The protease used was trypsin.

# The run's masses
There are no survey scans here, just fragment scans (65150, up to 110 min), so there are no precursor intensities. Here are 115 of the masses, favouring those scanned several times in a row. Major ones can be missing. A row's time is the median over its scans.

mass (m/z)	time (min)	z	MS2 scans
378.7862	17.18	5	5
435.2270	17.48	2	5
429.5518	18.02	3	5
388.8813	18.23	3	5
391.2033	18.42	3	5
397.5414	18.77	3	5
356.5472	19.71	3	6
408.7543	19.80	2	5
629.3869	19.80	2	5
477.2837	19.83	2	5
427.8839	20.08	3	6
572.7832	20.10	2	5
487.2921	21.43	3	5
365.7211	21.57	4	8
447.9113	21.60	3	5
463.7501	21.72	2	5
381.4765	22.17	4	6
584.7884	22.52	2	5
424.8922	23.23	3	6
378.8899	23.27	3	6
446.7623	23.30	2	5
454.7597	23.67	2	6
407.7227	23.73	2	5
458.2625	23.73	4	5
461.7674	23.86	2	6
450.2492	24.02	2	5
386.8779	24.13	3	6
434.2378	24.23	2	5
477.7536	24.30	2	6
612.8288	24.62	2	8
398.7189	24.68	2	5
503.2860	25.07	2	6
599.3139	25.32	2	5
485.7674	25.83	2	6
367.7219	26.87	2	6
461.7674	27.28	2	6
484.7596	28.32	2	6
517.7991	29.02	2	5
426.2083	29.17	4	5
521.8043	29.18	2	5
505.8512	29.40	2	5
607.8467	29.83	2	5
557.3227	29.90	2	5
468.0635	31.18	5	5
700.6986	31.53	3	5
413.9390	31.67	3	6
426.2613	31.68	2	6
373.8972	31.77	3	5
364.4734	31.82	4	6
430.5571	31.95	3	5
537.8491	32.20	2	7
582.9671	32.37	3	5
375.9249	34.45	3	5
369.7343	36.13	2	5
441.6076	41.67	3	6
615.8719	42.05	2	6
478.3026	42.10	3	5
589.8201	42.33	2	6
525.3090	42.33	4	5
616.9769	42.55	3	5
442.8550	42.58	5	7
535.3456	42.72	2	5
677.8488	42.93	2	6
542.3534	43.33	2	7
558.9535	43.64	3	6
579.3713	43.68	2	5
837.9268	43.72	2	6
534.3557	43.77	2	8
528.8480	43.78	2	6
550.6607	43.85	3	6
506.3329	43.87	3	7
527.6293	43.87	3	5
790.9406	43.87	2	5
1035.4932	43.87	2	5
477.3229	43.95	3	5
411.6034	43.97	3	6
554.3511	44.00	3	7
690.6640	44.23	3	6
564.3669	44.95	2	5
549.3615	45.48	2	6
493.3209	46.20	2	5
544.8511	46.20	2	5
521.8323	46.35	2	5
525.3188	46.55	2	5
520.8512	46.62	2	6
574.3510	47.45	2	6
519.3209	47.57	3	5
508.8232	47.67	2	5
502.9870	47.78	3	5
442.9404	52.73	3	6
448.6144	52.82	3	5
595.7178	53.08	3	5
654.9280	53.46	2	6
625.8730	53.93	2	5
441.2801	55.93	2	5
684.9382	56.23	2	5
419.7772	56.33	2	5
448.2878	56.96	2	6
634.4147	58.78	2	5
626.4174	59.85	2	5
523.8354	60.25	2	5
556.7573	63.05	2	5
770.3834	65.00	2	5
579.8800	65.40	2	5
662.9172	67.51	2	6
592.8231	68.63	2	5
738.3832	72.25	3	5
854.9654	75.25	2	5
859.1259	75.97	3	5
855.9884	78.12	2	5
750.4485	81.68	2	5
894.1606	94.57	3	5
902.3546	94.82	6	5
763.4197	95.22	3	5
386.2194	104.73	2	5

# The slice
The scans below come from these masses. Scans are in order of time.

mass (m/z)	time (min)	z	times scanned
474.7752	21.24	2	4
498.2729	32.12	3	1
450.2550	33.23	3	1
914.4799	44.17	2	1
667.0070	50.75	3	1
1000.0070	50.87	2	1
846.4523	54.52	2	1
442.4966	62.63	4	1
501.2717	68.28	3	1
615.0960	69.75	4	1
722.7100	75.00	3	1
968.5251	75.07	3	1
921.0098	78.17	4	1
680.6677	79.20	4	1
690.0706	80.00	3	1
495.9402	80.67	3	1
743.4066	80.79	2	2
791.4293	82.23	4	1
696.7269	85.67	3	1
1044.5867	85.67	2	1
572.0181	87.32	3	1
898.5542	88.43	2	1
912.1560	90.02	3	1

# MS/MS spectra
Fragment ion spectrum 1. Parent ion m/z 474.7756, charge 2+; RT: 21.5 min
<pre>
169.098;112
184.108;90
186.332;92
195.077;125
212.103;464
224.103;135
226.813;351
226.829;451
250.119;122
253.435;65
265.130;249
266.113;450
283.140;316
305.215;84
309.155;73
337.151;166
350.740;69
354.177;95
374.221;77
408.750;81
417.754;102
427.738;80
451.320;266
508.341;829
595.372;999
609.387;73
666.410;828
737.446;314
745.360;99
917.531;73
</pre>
Peak labels: y1 (451.320) | y2 (508.341) | y3 (595.372) | y4 (666.410) | y5 (737.446) | y6^2 (417.754) | b2 (212.103) | b3 (283.140) | b4 (354.177) | y6-H2O^2 (408.750) | b2-NH3 (195.077) | b3-H2O (265.130) | b3-NH3 (266.113) | b4-NH3 (337.151) | a2 (184.108) | internal-PA (169.098) | intact tag (305.215)
Peptide call: NPAASGK[+304.2071]
ID confidence: 0.99

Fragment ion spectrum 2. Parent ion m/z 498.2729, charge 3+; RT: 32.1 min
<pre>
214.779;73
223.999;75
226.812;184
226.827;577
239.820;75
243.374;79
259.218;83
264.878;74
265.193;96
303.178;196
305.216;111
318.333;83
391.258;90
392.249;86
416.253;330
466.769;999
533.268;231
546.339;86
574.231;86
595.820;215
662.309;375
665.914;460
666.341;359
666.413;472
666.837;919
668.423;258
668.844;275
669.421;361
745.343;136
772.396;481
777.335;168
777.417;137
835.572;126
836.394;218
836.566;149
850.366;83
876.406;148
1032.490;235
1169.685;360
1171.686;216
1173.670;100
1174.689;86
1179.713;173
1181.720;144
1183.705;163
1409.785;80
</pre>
Peak labels: y3 (303.178) | y5 (533.268) | y6 (662.309) | y7 (777.335) | y8 (876.406) | y10 (1032.490) | b5^2 (416.253) | b8^2 (595.820) | intact tag (305.216)
Peptide call: [+304.2071]-RGVVDETEAGR
ID confidence: 0.99

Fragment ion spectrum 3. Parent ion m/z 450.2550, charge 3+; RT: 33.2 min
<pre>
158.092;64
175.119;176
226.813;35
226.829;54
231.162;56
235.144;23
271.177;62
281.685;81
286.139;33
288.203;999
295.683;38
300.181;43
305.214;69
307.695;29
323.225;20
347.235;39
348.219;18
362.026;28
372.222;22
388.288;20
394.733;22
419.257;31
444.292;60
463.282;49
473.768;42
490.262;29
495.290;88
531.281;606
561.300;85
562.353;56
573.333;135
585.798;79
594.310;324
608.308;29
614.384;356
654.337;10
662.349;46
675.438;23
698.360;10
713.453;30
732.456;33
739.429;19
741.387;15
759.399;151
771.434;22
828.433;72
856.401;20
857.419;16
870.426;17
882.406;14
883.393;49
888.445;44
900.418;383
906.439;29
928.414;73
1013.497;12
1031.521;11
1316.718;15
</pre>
Peak labels: y1 (175.119) | y2 (288.203) | y4 (490.262) | y5 (561.300) | y6 (662.349) | y7 (759.399) | y8 (888.445) | b1^2 (231.162) | b2^2 (295.683) | b4^2 (394.733) | b6^2 (473.768) | b7^2 (531.281) | y1-NH3 (158.092) | y2-NH3 (271.177) | y7-H2O (741.387) | y8-H2O (870.426) | b2-NH3 (573.333) | b4-NH3 (771.434) | intact tag (305.214)
Peptide call: [+304.2071]-RQ[+0.9840]PTASDLR
ID confidence: 0.99

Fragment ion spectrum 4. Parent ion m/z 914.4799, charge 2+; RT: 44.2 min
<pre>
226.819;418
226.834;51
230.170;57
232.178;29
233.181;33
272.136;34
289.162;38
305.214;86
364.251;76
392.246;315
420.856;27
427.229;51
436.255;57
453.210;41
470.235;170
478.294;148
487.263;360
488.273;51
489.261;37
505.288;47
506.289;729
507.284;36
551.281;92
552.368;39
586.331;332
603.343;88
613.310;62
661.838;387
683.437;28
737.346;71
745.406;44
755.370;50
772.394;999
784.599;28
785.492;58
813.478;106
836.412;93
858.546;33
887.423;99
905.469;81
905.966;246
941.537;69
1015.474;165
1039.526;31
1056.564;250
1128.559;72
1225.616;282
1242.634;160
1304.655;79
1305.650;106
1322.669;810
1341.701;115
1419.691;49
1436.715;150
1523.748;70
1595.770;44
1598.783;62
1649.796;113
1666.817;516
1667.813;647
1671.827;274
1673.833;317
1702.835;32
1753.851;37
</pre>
Peak labels: y2 (289.162) | y4 (487.263) | y5 (586.331) | y7 (772.394) | y8 (887.423) | y9 (1015.474) | y10 (1128.559) | y11 (1225.616) | y11^2 (613.310) | y12 (1322.669) | y12^2 (661.838) | y13 (1436.715) | b1 (392.246) | b2 (506.289) | b3 (603.343) | b5 (813.478) | b6 (941.537) | b7 (1056.564) | b9 (1242.634) | b10 (1341.701) | y2-NH3 (272.136) | y4-NH3 (470.235) | y7-NH3 (755.370) | y12-H2O (1304.655) | y12-NH3 (1305.650) | y13-NH3 (1419.691) | b2-H2O (488.273) | b2-NH3 (489.261) | a1 (364.251) | a2 (478.294) | prec-H2O^2 (905.469) | prec-NH3^2 (905.966) | internal-PPLQ (436.255) | internal-PPLQD (551.281) | intact tag (305.214)
Peptide call: [+304.2071]-SNPPLQDGEVPTNR
ID confidence: 0.99

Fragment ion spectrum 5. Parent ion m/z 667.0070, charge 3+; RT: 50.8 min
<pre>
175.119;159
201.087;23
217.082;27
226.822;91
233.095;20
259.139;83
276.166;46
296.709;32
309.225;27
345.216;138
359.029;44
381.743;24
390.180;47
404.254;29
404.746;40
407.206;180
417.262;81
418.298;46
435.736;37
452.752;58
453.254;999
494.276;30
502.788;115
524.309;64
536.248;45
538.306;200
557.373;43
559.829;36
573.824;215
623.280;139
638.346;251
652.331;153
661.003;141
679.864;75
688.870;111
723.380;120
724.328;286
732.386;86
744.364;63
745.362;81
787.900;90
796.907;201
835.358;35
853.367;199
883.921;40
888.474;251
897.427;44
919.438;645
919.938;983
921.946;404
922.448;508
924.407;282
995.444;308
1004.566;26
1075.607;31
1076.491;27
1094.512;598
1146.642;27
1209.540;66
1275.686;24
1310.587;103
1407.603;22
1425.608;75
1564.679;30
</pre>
Peak labels: y1 (175.119) | y2 (276.166) | y3 (407.206) | y4 (536.248) | y5 (623.280) | y6 (724.328) | y7 (853.367) | y8 (924.407) | y9 (995.444) | y10 (1094.512) | y11 (1209.540) | y12 (1310.587) | y13 (1425.608) | b1 (418.298) | b3^2 (345.216) | b5^2 (453.254) | b6 (1004.566) | b6^2 (502.788) | b7 (1075.607) | b7^2 (538.306) | b8 (1146.642) | b8^2 (573.824) | b9 (1275.686) | b9^2 (638.346) | b10^2 (688.870) | b11^2 (732.386) | b12^2 (796.907) | y2-NH3 (259.139) | y3-NH3 (390.180) | y7-H2O (835.358) | y13-H2O (1407.603) | y14-NH3 (1564.679) | b2-NH3 (557.373) | b5-NH3 (888.474) | b6-NH3^2 (494.276) | b10-H2O^2 (679.864) | b11-H2O^2 (723.380) | b12-H2O^2 (787.900) | prec-H2O^3 (661.003) | internal-AE (201.087) | internal-DT (217.082) | internal-MT (233.095)
Peptide call: [+304.2071]-IRDTDVAAETSEMTR
ID confidence: 0.99

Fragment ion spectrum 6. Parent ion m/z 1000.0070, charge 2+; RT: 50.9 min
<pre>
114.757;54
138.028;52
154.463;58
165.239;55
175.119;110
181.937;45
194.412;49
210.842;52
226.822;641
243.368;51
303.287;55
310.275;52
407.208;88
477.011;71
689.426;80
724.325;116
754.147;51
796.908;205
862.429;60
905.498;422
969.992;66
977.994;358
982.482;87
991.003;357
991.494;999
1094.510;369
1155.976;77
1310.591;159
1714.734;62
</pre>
Same neutral mass as scan 5, at another charge and at about the same time. The peaks in common include that scan's b12^2, y1, y3, y6, y10 and y12.
Peak labels: y1 (175.119) | y3 (407.208) | y6 (724.325) | y10 (1094.510) | y12 (1310.591) | b3 (689.426) | b5 (905.498) | b12^2 (796.908) | b13^2 (862.429) | prec-H2O^2 (991.003) | prec-NH3^2 (991.494)
Peptide call: [+304.2071]-IRDTDVAAETSEMTR
ID confidence: 0.90

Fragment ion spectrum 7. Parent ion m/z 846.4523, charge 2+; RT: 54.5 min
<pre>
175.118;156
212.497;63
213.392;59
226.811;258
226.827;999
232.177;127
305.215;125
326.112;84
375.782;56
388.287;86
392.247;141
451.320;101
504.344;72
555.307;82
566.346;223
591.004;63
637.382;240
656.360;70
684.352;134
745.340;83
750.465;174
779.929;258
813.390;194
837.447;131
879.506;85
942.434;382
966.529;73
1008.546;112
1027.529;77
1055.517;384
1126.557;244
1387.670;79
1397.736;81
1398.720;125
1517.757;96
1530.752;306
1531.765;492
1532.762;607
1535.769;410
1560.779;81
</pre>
Peak labels: y2 (566.346) | y3 (637.382) | y4 (750.465) | y5 (879.506) | y6 (1008.546) | b1 (392.247) | b2 (555.307) | b3 (684.352) | b4 (813.390) | b5 (942.434) | b6 (1055.517) | b7 (1126.557) | b8^2 (779.929) | a3 (656.360) | a6 (1027.529) | prec-H2O^2 (837.447) | intact tag (305.215)
Peptide call: [+304.2071]-SYEEELAK[+304.2071]D
ID confidence: 0.99

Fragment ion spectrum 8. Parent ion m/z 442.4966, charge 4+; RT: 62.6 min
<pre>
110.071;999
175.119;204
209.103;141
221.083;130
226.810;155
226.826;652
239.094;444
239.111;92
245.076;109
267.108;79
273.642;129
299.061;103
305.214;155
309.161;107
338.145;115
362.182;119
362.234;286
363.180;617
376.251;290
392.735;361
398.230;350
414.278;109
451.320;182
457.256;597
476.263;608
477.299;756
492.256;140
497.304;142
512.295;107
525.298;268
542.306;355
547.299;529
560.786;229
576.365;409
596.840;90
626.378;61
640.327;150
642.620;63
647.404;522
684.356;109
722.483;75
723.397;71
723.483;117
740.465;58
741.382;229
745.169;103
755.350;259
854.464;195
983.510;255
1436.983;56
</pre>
Peak labels: y1 (175.119) | y3 (363.180) | y4 (476.263) | y5 (547.299) | y6 (684.356) | y7 (741.382) | y8 (854.464) | y9 (983.510) | y9^2 (492.256) | y10^2 (560.786) | b1 (376.251) | b2 (477.299) | b3 (576.365) | b4 (647.404) | b5^2 (392.735) | b6^2 (457.256) | b8^2 (542.306) | internal-AH (209.103) | internal-HE-CO (239.111) | internal-HE (267.108) | internal-AHE (338.145) | imm(H) (110.071) | intact tag (305.214)
Peptide call: [+304.2071]-ATVAHELGHALGMR
ID confidence: 0.99

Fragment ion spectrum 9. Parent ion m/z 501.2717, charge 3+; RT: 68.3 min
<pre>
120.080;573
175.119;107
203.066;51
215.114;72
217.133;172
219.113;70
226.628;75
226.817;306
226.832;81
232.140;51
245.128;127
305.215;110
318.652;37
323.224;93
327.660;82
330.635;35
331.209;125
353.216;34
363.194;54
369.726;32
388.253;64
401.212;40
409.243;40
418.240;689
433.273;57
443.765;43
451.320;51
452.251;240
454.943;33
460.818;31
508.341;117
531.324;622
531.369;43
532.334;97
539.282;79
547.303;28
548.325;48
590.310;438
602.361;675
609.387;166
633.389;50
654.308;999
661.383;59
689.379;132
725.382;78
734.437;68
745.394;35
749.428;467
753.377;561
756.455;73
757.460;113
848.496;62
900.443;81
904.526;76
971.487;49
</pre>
Peak labels: y1 (175.119) | y2 (232.140) | y3 (331.209) | y4 (418.240) | y5 (531.324) | y6 (602.361) | y7 (749.428) | y8 (848.496) | b1 (452.251) | b2 (539.282) | b3 (654.308) | b4 (753.377) | b5 (900.443) | b6 (971.487) | y2-NH3 (215.114) | y4-NH3 (401.212) | b3-CH4SO (590.310) | b4-CH4SO (689.379) | a4 (725.382) | internal-SD (203.066) | internal-FA (219.113) | imm(F) (120.080) | intact tag (305.215)
Peptide call: [+304.2071]-M[+15.9949]SDVFALSVGR
ID confidence: 0.99

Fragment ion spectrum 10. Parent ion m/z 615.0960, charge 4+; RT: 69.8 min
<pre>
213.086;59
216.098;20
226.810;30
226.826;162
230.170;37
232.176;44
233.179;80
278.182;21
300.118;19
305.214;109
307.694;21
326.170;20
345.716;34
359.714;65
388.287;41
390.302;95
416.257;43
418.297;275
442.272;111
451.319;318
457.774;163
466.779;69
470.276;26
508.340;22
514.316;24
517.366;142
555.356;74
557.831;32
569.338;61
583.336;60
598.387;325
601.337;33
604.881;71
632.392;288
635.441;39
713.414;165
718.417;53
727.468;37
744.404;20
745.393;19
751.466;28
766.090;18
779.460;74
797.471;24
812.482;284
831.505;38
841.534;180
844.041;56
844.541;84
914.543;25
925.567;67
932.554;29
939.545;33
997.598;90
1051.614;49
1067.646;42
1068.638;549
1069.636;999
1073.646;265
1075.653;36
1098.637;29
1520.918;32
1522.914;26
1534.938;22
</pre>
Peak labels: y1 (451.319) | y2^2 (307.694) | y3 (727.468) | y5 (939.545) | y5^2 (470.276) | b1 (442.272) | b2 (555.356) | b2^2 (278.182) | b3 (718.417) | b3^2 (359.714) | b4 (831.505) | b4^2 (416.257) | b5 (932.554) | b5^2 (466.779) | b5-H2O (914.543) | b5-H2O^2 (457.774) | intact tag (305.214)
Peptide call: [+304.2071]-HIYLTVSQGTNPDIYK[+304.2071]
ID confidence: 0.65
Close rivals: [+304.2071]-HIYLTISQGNSPDIYK[+304.2071] 0.25

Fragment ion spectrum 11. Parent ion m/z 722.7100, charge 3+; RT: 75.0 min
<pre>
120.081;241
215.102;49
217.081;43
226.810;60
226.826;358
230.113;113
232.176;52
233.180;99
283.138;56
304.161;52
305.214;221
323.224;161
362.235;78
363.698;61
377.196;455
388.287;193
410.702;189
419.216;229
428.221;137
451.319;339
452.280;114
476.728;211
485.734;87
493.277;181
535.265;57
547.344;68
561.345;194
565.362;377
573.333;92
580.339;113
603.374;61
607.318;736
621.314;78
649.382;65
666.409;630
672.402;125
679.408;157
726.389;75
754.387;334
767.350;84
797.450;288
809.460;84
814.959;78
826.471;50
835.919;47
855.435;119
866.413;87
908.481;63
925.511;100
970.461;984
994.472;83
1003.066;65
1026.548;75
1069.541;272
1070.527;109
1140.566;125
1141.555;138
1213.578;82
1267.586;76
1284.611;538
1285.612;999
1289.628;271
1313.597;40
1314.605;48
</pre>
Peak labels: y1 (451.319) | y2 (565.362) | y3 (666.409) | y4 (797.450) | y5 (925.511) | y6 (1026.548) | b1 (362.235) | b2 (493.277) | b3 (607.318) | b4 (754.387) | b5 (855.435) | b6 (970.461) | b8 (1140.566) | y3-NH3 (649.382) | y5-NH3 (908.481) | a4 (726.389) | internal-DV (215.102) | internal-TD (217.081) | internal-TQ (230.113) | imm(F) (120.081) | intact tag (305.214)
Peptide call: [+304.2071]-GMNFTDVATQMTNK[+304.2071]
ID confidence: 0.99
Further peaks fit a co-eluting peptide: [+304.2071]-FQVFGADAMR [z=2] - y3 (377.196) | b2 (580.339) | b3 (679.408) | y7 (767.350) | b4 (826.471) | y8 (866.413) | y9 (994.472)

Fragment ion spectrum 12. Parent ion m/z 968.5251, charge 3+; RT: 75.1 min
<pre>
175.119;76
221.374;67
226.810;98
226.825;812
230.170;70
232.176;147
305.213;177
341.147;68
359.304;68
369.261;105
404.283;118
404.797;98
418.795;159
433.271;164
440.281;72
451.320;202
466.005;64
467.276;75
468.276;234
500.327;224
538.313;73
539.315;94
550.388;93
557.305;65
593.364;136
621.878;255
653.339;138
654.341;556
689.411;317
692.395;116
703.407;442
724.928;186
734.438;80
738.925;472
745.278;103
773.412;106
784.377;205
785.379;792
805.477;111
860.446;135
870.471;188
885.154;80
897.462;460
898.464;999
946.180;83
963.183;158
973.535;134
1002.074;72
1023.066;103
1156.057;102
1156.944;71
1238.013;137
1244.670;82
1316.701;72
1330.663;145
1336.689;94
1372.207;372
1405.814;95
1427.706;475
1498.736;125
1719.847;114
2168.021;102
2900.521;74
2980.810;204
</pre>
Peak labels: y1 (175.119) | y6 (773.412) | y7 (860.446) | y8 (973.535) | y11 (1330.663) | y12 (1427.706) | y13 (1498.736) | b1^2 (369.261) | b2^2 (418.795) | b3^2 (500.327) | b4^2 (593.364) | b5^2 (621.878) | b6 (1405.814) | b6^2 (703.407) | b7^2 (738.925) | internal-PNE (341.147) | intact tag (305.213)
Peptide call: [+304.2071]-K[+304.2071]VYWGYAPNENLSNEELIR
ID confidence: 0.99

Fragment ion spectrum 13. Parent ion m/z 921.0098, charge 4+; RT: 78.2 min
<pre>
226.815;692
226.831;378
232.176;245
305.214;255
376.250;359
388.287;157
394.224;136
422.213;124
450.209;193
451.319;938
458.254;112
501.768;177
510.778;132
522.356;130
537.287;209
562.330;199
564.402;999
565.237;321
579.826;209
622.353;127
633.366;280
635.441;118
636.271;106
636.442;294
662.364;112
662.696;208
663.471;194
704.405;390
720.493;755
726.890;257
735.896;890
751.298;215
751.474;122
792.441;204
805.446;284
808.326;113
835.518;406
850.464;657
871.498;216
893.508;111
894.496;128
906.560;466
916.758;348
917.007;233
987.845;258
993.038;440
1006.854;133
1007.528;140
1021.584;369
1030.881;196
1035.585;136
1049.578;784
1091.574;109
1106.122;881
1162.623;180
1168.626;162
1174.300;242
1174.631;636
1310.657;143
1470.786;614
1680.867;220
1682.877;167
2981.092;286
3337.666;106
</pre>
Peak labels: y1 (451.319) | y2 (564.402) | y3 (663.471) | y4 (720.493) | y5 (835.518) | y6 (906.560) | y7 (1021.584) | y8^2 (579.826) | y12 (1470.786) | y12^2 (735.896) | y13^2 (792.441) | b1 (376.250) | b2 (562.330) | b3 (633.366) | b4 (704.405) | b5 (805.446) | b8 (1091.574) | b9 (1162.623) | b11^2 (871.498) | b13^2 (993.038) | b14^2 (1049.578) | b15^2 (1106.122) | b23^3 (987.845) | b24^3 (1006.854) | y12-H2O^2 (726.890) | prec-NH3^4 (916.758) | internal-PTGGH (450.209) | internal-PTGGHD (565.237) | intact tag (305.214) | prec-NH3^4 iso1 (917.007)
Peptide call: [+304.2071]-AWAATQSAAFK[+304.2071]NEIIPTGGHDADGVLK[+304.2071]
ID confidence: 0.99

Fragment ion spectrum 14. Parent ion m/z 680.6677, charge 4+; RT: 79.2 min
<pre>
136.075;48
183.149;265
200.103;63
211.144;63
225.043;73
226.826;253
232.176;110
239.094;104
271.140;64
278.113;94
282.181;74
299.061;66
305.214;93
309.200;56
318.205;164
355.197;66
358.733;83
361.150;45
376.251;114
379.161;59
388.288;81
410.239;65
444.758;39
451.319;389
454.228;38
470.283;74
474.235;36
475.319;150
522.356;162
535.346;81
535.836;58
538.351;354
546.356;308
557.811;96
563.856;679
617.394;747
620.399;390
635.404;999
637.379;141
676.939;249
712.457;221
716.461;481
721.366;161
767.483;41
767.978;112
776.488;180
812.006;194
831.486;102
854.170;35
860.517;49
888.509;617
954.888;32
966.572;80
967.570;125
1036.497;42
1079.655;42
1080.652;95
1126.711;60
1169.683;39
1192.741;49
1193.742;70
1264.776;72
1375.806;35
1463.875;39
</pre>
Peak labels: y1 (451.319) | y2 (522.356) | y3 (637.379) | y4^2 (535.346) | y5 (1126.711) | y5^2 (563.856) | y6^2 (620.399) | y7^2 (676.939) | y8^2 (712.457) | y9^2 (776.488) | y10^2 (812.006) | b1 (376.251) | b2 (475.319) | b3 (546.356) | b4 (617.394) | b5 (716.461) | y9-H2O^2 (767.483) | y9-NH3^2 (767.978) | b8-H2O (966.572) | b9-H2O (1079.655) | internal-PI-CO (183.149) | internal-AQ (200.103) | internal-PI (211.144) | internal-VNG (271.140) | internal-PIA (282.181) | internal-PIAQ (410.239) | intact tag (305.214)
Peptide call: [+304.2071]-AVAAVNGPIAQALIGK[+304.2071]DAK[+304.2071]
ID confidence: 0.45
Close rivals: [+304.2071]-AVAAVNGPIAQAILGK[+304.2071]DAK[+304.2071] 0.45

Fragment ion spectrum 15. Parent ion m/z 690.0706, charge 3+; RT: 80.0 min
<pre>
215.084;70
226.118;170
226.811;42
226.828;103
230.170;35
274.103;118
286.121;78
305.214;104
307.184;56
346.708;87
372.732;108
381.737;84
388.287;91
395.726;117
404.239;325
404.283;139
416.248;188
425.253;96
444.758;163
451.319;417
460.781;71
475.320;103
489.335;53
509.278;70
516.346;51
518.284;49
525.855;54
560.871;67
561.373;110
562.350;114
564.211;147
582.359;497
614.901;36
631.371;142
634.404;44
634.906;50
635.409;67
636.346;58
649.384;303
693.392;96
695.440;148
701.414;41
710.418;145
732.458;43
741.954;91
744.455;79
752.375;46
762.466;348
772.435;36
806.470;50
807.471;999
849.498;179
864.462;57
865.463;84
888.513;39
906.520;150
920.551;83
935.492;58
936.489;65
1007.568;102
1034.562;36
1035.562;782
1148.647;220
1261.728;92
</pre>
Peak labels: y1 (451.319) | y2 (582.359) | y3 (710.418) | y4 (807.471) | y4^2 (404.239) | y5 (920.551) | y5^2 (460.781) | b1 (404.283) | b2 (475.320) | b3 (562.350) | b4 (649.384) | b5 (762.466) | b6 (849.498) | b7 (906.520) | b8 (1035.562) | b9 (1148.647) | b10 (1261.728) | y3-NH3 (693.392) | y4-NH3^2 (395.726) | y10-H2O^2 (701.414) | b4-H2O (631.371) | b5-H2O (744.455) | b7-H2O (888.513) | a8 (1007.568) | internal-PQ (226.118) | internal-SGE (274.103) | intact tag (305.214)
Peptide call: [+304.2071]-VASSLSGEILPQMK[+304.2071]
ID confidence: 0.99

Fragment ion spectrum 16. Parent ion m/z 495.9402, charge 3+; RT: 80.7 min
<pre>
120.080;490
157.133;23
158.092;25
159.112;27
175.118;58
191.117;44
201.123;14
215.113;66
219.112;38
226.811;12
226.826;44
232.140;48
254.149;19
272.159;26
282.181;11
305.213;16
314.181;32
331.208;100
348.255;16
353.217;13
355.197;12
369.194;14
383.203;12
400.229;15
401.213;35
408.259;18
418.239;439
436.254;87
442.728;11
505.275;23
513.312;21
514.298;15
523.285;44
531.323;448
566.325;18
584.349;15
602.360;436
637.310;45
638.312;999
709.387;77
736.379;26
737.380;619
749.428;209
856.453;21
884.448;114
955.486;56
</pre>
Against scan 9, the neutral mass is about 15.99 Da lighter. Shared peaks include scan 9's y1, y2, y3, y4, y5, y6 and y7. Shifted by that mass: scan 9's b1 to 436.254, b2 to 523.285, b3 to 638.312, b4 to 737.380, b5 to 884.448.
Peak labels: y1 (175.118) | y2 (232.140) | y3 (331.208) | y4 (418.239) | y5 (531.323) | y6 (602.360) | y7 (749.428) | b1 (436.254) | b2 (523.285) | b3 (638.312) | b4 (737.380) | b5 (884.448) | b6 (955.486) | y1-NH3 (158.092) | y2-NH3 (215.113) | y3-NH3 (314.181) | y4-H2O (400.229) | y4-NH3 (401.213) | y5-H2O (513.312) | y5-NH3 (514.298) | y6-H2O (584.349) | b2-H2O (505.275) | a1 (408.259) | a4 (709.387) | a5 (856.453) | internal-FA-CO (191.117) | internal-LS (201.123) | internal-FA (219.112) | internal-ALS-H2O (254.149) | internal-ALS (272.159) | imm(F) (120.080) | intact tag (305.213)
Peptide call: [+304.2071]-MSDVFALSVGR
ID confidence: 0.99

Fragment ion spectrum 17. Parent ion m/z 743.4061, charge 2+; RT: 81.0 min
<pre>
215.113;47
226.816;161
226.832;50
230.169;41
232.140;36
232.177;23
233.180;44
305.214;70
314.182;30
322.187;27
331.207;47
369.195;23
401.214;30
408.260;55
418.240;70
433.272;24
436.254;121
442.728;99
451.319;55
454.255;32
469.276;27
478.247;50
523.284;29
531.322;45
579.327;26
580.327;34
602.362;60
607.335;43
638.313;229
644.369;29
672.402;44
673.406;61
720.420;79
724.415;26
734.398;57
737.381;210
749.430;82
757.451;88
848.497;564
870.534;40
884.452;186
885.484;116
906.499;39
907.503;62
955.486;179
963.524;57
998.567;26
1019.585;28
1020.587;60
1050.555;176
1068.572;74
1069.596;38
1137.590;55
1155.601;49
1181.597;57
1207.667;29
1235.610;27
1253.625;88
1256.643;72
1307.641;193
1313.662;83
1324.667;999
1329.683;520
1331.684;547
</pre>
Same neutral mass as scan 16, at another charge and at about the same time. Recurring here: scan 16's b5, b6, y2, y3, y4, y5, y6 and y7.
Peak labels: y2 (232.140) | y3 (331.207) | y4 (418.240) | y5 (531.322) | y6 (602.362) | y7 (749.430) | y8 (848.497) | y9 (963.524) | y10 (1050.555) | b1 (436.254) | b2 (523.284) | b3 (638.313) | b4 (737.381) | b5 (884.452) | b6 (955.486) | b7 (1068.572) | b8 (1155.601) | y2-NH3 (215.113) | y3-NH3 (314.182) | y4-NH3 (401.214) | b8-H2O (1137.590) | a1 (408.260) | prec-H2O^2 (734.398) | intact tag (305.214)
Peptide call: [+304.2071]-MSDVFALSVGR
ID confidence: 0.99
Further peaks fit a co-eluting peptide: [+304.2071]-TGSGIWLHAIPDSVPLTR [z=3] - b4 (607.335) | y6 (672.402) | b5 (720.420) | b6 (906.499) | b7 (1019.585)

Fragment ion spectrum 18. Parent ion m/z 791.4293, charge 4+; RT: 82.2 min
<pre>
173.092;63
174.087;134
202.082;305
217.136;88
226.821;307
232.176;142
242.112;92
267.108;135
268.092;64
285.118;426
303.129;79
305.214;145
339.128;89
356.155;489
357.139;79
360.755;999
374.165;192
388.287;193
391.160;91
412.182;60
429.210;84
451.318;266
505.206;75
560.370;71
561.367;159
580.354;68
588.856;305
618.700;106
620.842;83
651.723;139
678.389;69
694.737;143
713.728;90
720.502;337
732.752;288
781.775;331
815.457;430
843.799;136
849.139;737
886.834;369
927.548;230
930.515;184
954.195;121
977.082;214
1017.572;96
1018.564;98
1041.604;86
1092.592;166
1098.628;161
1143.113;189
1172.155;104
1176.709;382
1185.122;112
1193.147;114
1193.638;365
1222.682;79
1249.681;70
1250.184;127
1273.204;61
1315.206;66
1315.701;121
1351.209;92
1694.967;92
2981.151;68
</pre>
Peak labels: y1 (451.318) | y3 (720.502) | y3^2 (360.755) | y7 (1176.709) | y7^2 (588.856) | y10^2 (927.548) | y10^3 (618.700) | y11^2 (977.082) | y11^3 (651.723) | y12^2 (1041.604) | y12^3 (694.737) | y13^2 (1098.628) | y13^3 (732.752) | y14^2 (1172.155) | y14^3 (781.775) | y15^2 (1222.682) | y15^3 (815.457) | y16^2 (1273.204) | y16^3 (849.139) | y17^3 (886.834) | y18^3 (930.515) | y19^3 (954.195) | b2 (202.082) | b3 (303.129) | b4 (374.165) | b5 (505.206) | b3-H2O (285.118) | b4-H2O (356.155) | b4-NH3 (357.139) | a2 (174.087) | internal-TA (173.092) | internal-FNE (391.160) | internal-NMK[+304.2071] (678.389) | intact tag (305.214)
Peptide call: NSTAMLTTFNEVNMK[+304.2071]PIMDLRK[+304.2071]
ID confidence: 0.99

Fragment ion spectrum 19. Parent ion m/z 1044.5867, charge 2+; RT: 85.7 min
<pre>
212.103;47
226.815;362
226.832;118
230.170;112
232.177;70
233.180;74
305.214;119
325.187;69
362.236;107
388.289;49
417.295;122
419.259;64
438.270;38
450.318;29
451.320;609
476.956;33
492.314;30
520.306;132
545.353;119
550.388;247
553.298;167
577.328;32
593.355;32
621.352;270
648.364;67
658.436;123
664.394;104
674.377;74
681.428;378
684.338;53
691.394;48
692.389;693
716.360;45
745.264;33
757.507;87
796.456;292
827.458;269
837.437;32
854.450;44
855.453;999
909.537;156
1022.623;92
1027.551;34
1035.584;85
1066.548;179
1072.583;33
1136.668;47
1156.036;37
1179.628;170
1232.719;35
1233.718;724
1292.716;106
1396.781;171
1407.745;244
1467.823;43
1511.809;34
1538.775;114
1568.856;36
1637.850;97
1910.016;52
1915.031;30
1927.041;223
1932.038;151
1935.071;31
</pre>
Peak labels: y1 (451.320) | y2 (550.388) | y3 (681.428) | y4 (796.456) | y5 (909.537) | y6 (1022.623) | y7 (1136.668) | y8 (1233.718) | y9 (1396.781) | y10 (1467.823) | y11 (1568.856) | b1 (362.236) | b2 (419.259) | b3 (520.306) | b4 (621.352) | b5 (692.389) | b6 (855.453) | b8 (1066.548) | b9 (1179.628) | b10 (1292.716) | b11 (1407.745) | b12 (1538.775) | b13 (1637.850) | b5-H2O (674.377) | b6-H2O (837.437) | a3 (492.314) | a4 (593.355) | a5 (664.394) | a6 (827.458) | prec-H2O^2 (1035.584) | internal-PN (212.103) | internal-PNL (325.187) | internal-PNLL (438.270) | internal-PNLLD (553.298) | internal-PNLLDM (684.338) | intact tag (305.214)
Peptide call: [+304.2071]-GGTTAYPNLLDMVK[+304.2071]
ID confidence: 0.99

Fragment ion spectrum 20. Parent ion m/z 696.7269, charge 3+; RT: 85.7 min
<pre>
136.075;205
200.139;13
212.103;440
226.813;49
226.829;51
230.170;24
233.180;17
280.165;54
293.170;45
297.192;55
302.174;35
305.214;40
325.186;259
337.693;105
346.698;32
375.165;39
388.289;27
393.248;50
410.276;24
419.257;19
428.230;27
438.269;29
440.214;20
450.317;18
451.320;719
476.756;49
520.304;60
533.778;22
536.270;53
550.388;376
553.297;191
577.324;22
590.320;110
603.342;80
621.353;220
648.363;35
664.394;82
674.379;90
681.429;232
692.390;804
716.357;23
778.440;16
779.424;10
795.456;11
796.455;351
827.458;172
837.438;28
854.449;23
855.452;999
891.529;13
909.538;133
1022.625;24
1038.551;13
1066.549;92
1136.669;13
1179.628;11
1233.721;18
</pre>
Same neutral mass as scan 19, in a different charge state and at about the same time. The peaks in common include scan 19's y1, y2, y3, y4, y5, y6, y7 and y8.
Peak labels: y1 (451.320) | y2 (550.388) | y3 (681.429) | y4 (796.455) | y5 (909.538) | y6 (1022.625) | y7 (1136.669) | y8 (1233.721) | b2 (419.257) | b3 (520.304) | b4 (621.353) | b5 (692.390) | b6 (855.452) | b8 (1066.549) | b9 (1179.628) | y4-H2O (778.440) | y4-NH3 (779.424) | y5-H2O (891.529) | b4-H2O (603.342) | b5-H2O (674.379) | b6-H2O (837.438) | a5 (664.394) | a6 (827.458) | a8 (1038.551) | internal-PN (212.103) | internal-PNL (325.186) | internal-YPN (375.165) | internal-PNLL (438.269) | internal-PNLLD (553.297) | imm(Y) (136.075) | intact tag (305.214)
Peptide call: [+304.2071]-GGTTAYPNLLDMVK[+304.2071]
ID confidence: 0.99

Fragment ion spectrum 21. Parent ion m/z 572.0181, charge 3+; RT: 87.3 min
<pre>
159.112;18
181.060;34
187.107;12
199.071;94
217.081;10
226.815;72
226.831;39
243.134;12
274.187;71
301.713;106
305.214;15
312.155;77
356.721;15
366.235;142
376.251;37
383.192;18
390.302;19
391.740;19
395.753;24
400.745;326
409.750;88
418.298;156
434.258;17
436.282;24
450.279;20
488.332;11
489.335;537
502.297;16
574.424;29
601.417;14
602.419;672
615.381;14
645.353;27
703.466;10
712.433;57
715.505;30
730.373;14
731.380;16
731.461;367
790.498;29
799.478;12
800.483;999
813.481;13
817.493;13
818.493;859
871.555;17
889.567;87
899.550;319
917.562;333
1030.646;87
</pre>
Peak labels: y2 (274.187) | y4 (502.297) | y5 (615.381) | y6 (712.433) | y6^2 (356.721) | y7 (813.481) | b1 (376.251) | b2 (489.335) | b3 (602.419) | b4 (715.505) | a3 (574.424) | intact tag (305.214)
Peptide call: [+304.2071]-ALLIADTPIIDVR
ID confidence: 0.99

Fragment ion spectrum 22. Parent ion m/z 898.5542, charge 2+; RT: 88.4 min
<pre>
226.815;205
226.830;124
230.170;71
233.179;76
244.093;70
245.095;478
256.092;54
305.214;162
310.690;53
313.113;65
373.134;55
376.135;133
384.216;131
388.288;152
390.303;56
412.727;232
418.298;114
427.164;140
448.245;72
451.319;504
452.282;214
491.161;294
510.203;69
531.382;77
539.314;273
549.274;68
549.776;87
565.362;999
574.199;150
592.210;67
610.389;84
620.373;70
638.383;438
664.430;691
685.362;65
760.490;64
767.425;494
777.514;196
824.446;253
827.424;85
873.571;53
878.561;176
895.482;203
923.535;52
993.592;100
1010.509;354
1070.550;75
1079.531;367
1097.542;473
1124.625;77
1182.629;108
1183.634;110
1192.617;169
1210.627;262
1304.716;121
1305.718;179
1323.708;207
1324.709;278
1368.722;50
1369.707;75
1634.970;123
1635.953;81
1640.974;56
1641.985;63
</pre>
Peak labels: y1 (451.319) | y5 (923.535) | b1 (418.298) | b2 (531.382) | b4 (760.490) | b5 (873.571) | a1 (390.303) | intact tag (305.214)
Peptide call: [+304.2071]-LLTQLETELK[+304.2071]
ID confidence: 0.90
Further peaks fit a co-eluting peptide: [+304.2071]-FSVEGADSILPM[+15.9949]MDTLVNK[+304.2071] [z=3] - b2 (539.314) | y2 (565.362) | b3 (638.383) | y3 (664.430) | b4 (767.425) | y4 (777.514) | b5 (824.446) | y5 (878.561) | b6 (895.482) | y6 (993.592) | b7 (1010.509) | b8 (1097.542) | y7 (1124.625) | b9 (1210.627) | b10 (1323.708) | y9 (1368.722)

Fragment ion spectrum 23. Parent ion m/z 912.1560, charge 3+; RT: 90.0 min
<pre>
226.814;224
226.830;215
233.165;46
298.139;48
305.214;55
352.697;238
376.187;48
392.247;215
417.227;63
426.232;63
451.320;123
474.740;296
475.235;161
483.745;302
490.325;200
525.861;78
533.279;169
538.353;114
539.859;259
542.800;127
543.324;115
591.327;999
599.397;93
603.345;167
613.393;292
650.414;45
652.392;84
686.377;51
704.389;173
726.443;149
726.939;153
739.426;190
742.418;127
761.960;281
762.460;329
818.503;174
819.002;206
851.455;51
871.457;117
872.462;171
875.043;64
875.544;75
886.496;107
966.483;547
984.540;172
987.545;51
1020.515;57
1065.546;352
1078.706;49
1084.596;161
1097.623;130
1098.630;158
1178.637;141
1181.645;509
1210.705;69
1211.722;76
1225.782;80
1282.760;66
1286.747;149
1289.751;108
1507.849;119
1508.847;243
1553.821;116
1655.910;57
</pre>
Peak labels: y1 (451.320) | y2 (538.353) | y3 (652.392) | y4 (739.426) | y5 (886.496) | y6 (987.545) | y7 (1084.596) | y7^2 (542.800) | y8 (1181.645) | y8^2 (591.327) | b1 (392.247) | b3 (603.345) | b4 (704.389) | b5 (851.455) | b6 (966.483) | b7 (1065.546) | b8 (1178.637) | b11 (1553.821) | b4-H2O (686.377) | internal-FLD (376.187) | intact tag (305.214)
Peptide call: [+304.2071]-SPNTFDVIFLDPPTFSNSK[+304.2071]
ID confidence: 0.99
Further peaks fit a co-eluting peptide: [+304.2071]-K[+304.2071]LEVFPEALLIEAQPLTGR [z=3] - y5 (543.324) | y7 (742.418) | y8 (871.457) | y9 (984.540) | b4 (1078.706) | y10 (1097.623) | b5 (1225.782) | y14 (1507.849)

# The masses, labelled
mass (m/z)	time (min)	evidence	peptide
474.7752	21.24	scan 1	NPAASGK[+304.2071]
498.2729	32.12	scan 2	[+304.2071]-RGVVDETEAGR
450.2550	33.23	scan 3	[+304.2071]-RQ[+0.9840]PTASDLR
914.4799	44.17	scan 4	[+304.2071]-SNPPLQDGEVPTNR
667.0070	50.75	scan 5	[+304.2071]-IRDTDVAAETSEMTR
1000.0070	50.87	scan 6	[+304.2071]-IRDTDVAAETSEMTR
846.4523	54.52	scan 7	[+304.2071]-SYEEELAK[+304.2071]D
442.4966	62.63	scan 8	[+304.2071]-ATVAHELGHALGMR
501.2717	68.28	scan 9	[+304.2071]-M[+15.9949]SDVFALSVGR
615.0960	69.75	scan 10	[+304.2071]-HIYLTVSQGTNPDIYK[+304.2071] (uncertain)
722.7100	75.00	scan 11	[+304.2071]-GMNFTDVATQMTNK[+304.2071]
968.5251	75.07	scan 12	[+304.2071]-K[+304.2071]VYWGYAPNENLSNEELIR
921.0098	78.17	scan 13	[+304.2071]-AWAATQSAAFK[+304.2071]NEIIPTGGHDADGVLK[+304.2071]
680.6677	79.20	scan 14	[+304.2071]-AVAAVNGPIAQALIGK[+304.2071]DAK[+304.2071] (I or L uncertain)
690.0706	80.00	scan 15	[+304.2071]-VASSLSGEILPQMK[+304.2071]
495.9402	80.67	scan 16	[+304.2071]-MSDVFALSVGR
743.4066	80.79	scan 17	[+304.2071]-MSDVFALSVGR
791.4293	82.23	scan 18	NSTAMLTTFNEVNMK[+304.2071]PIMDLRK[+304.2071]
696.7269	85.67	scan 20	[+304.2071]-GGTTAYPNLLDMVK[+304.2071]
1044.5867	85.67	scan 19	[+304.2071]-GGTTAYPNLLDMVK[+304.2071]
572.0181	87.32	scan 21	[+304.2071]-ALLIADTPIIDVR
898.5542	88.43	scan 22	[+304.2071]-LLTQLETELK[+304.2071]
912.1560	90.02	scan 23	[+304.2071]-SPNTFDVIFLDPPTFSNSK[+304.2071]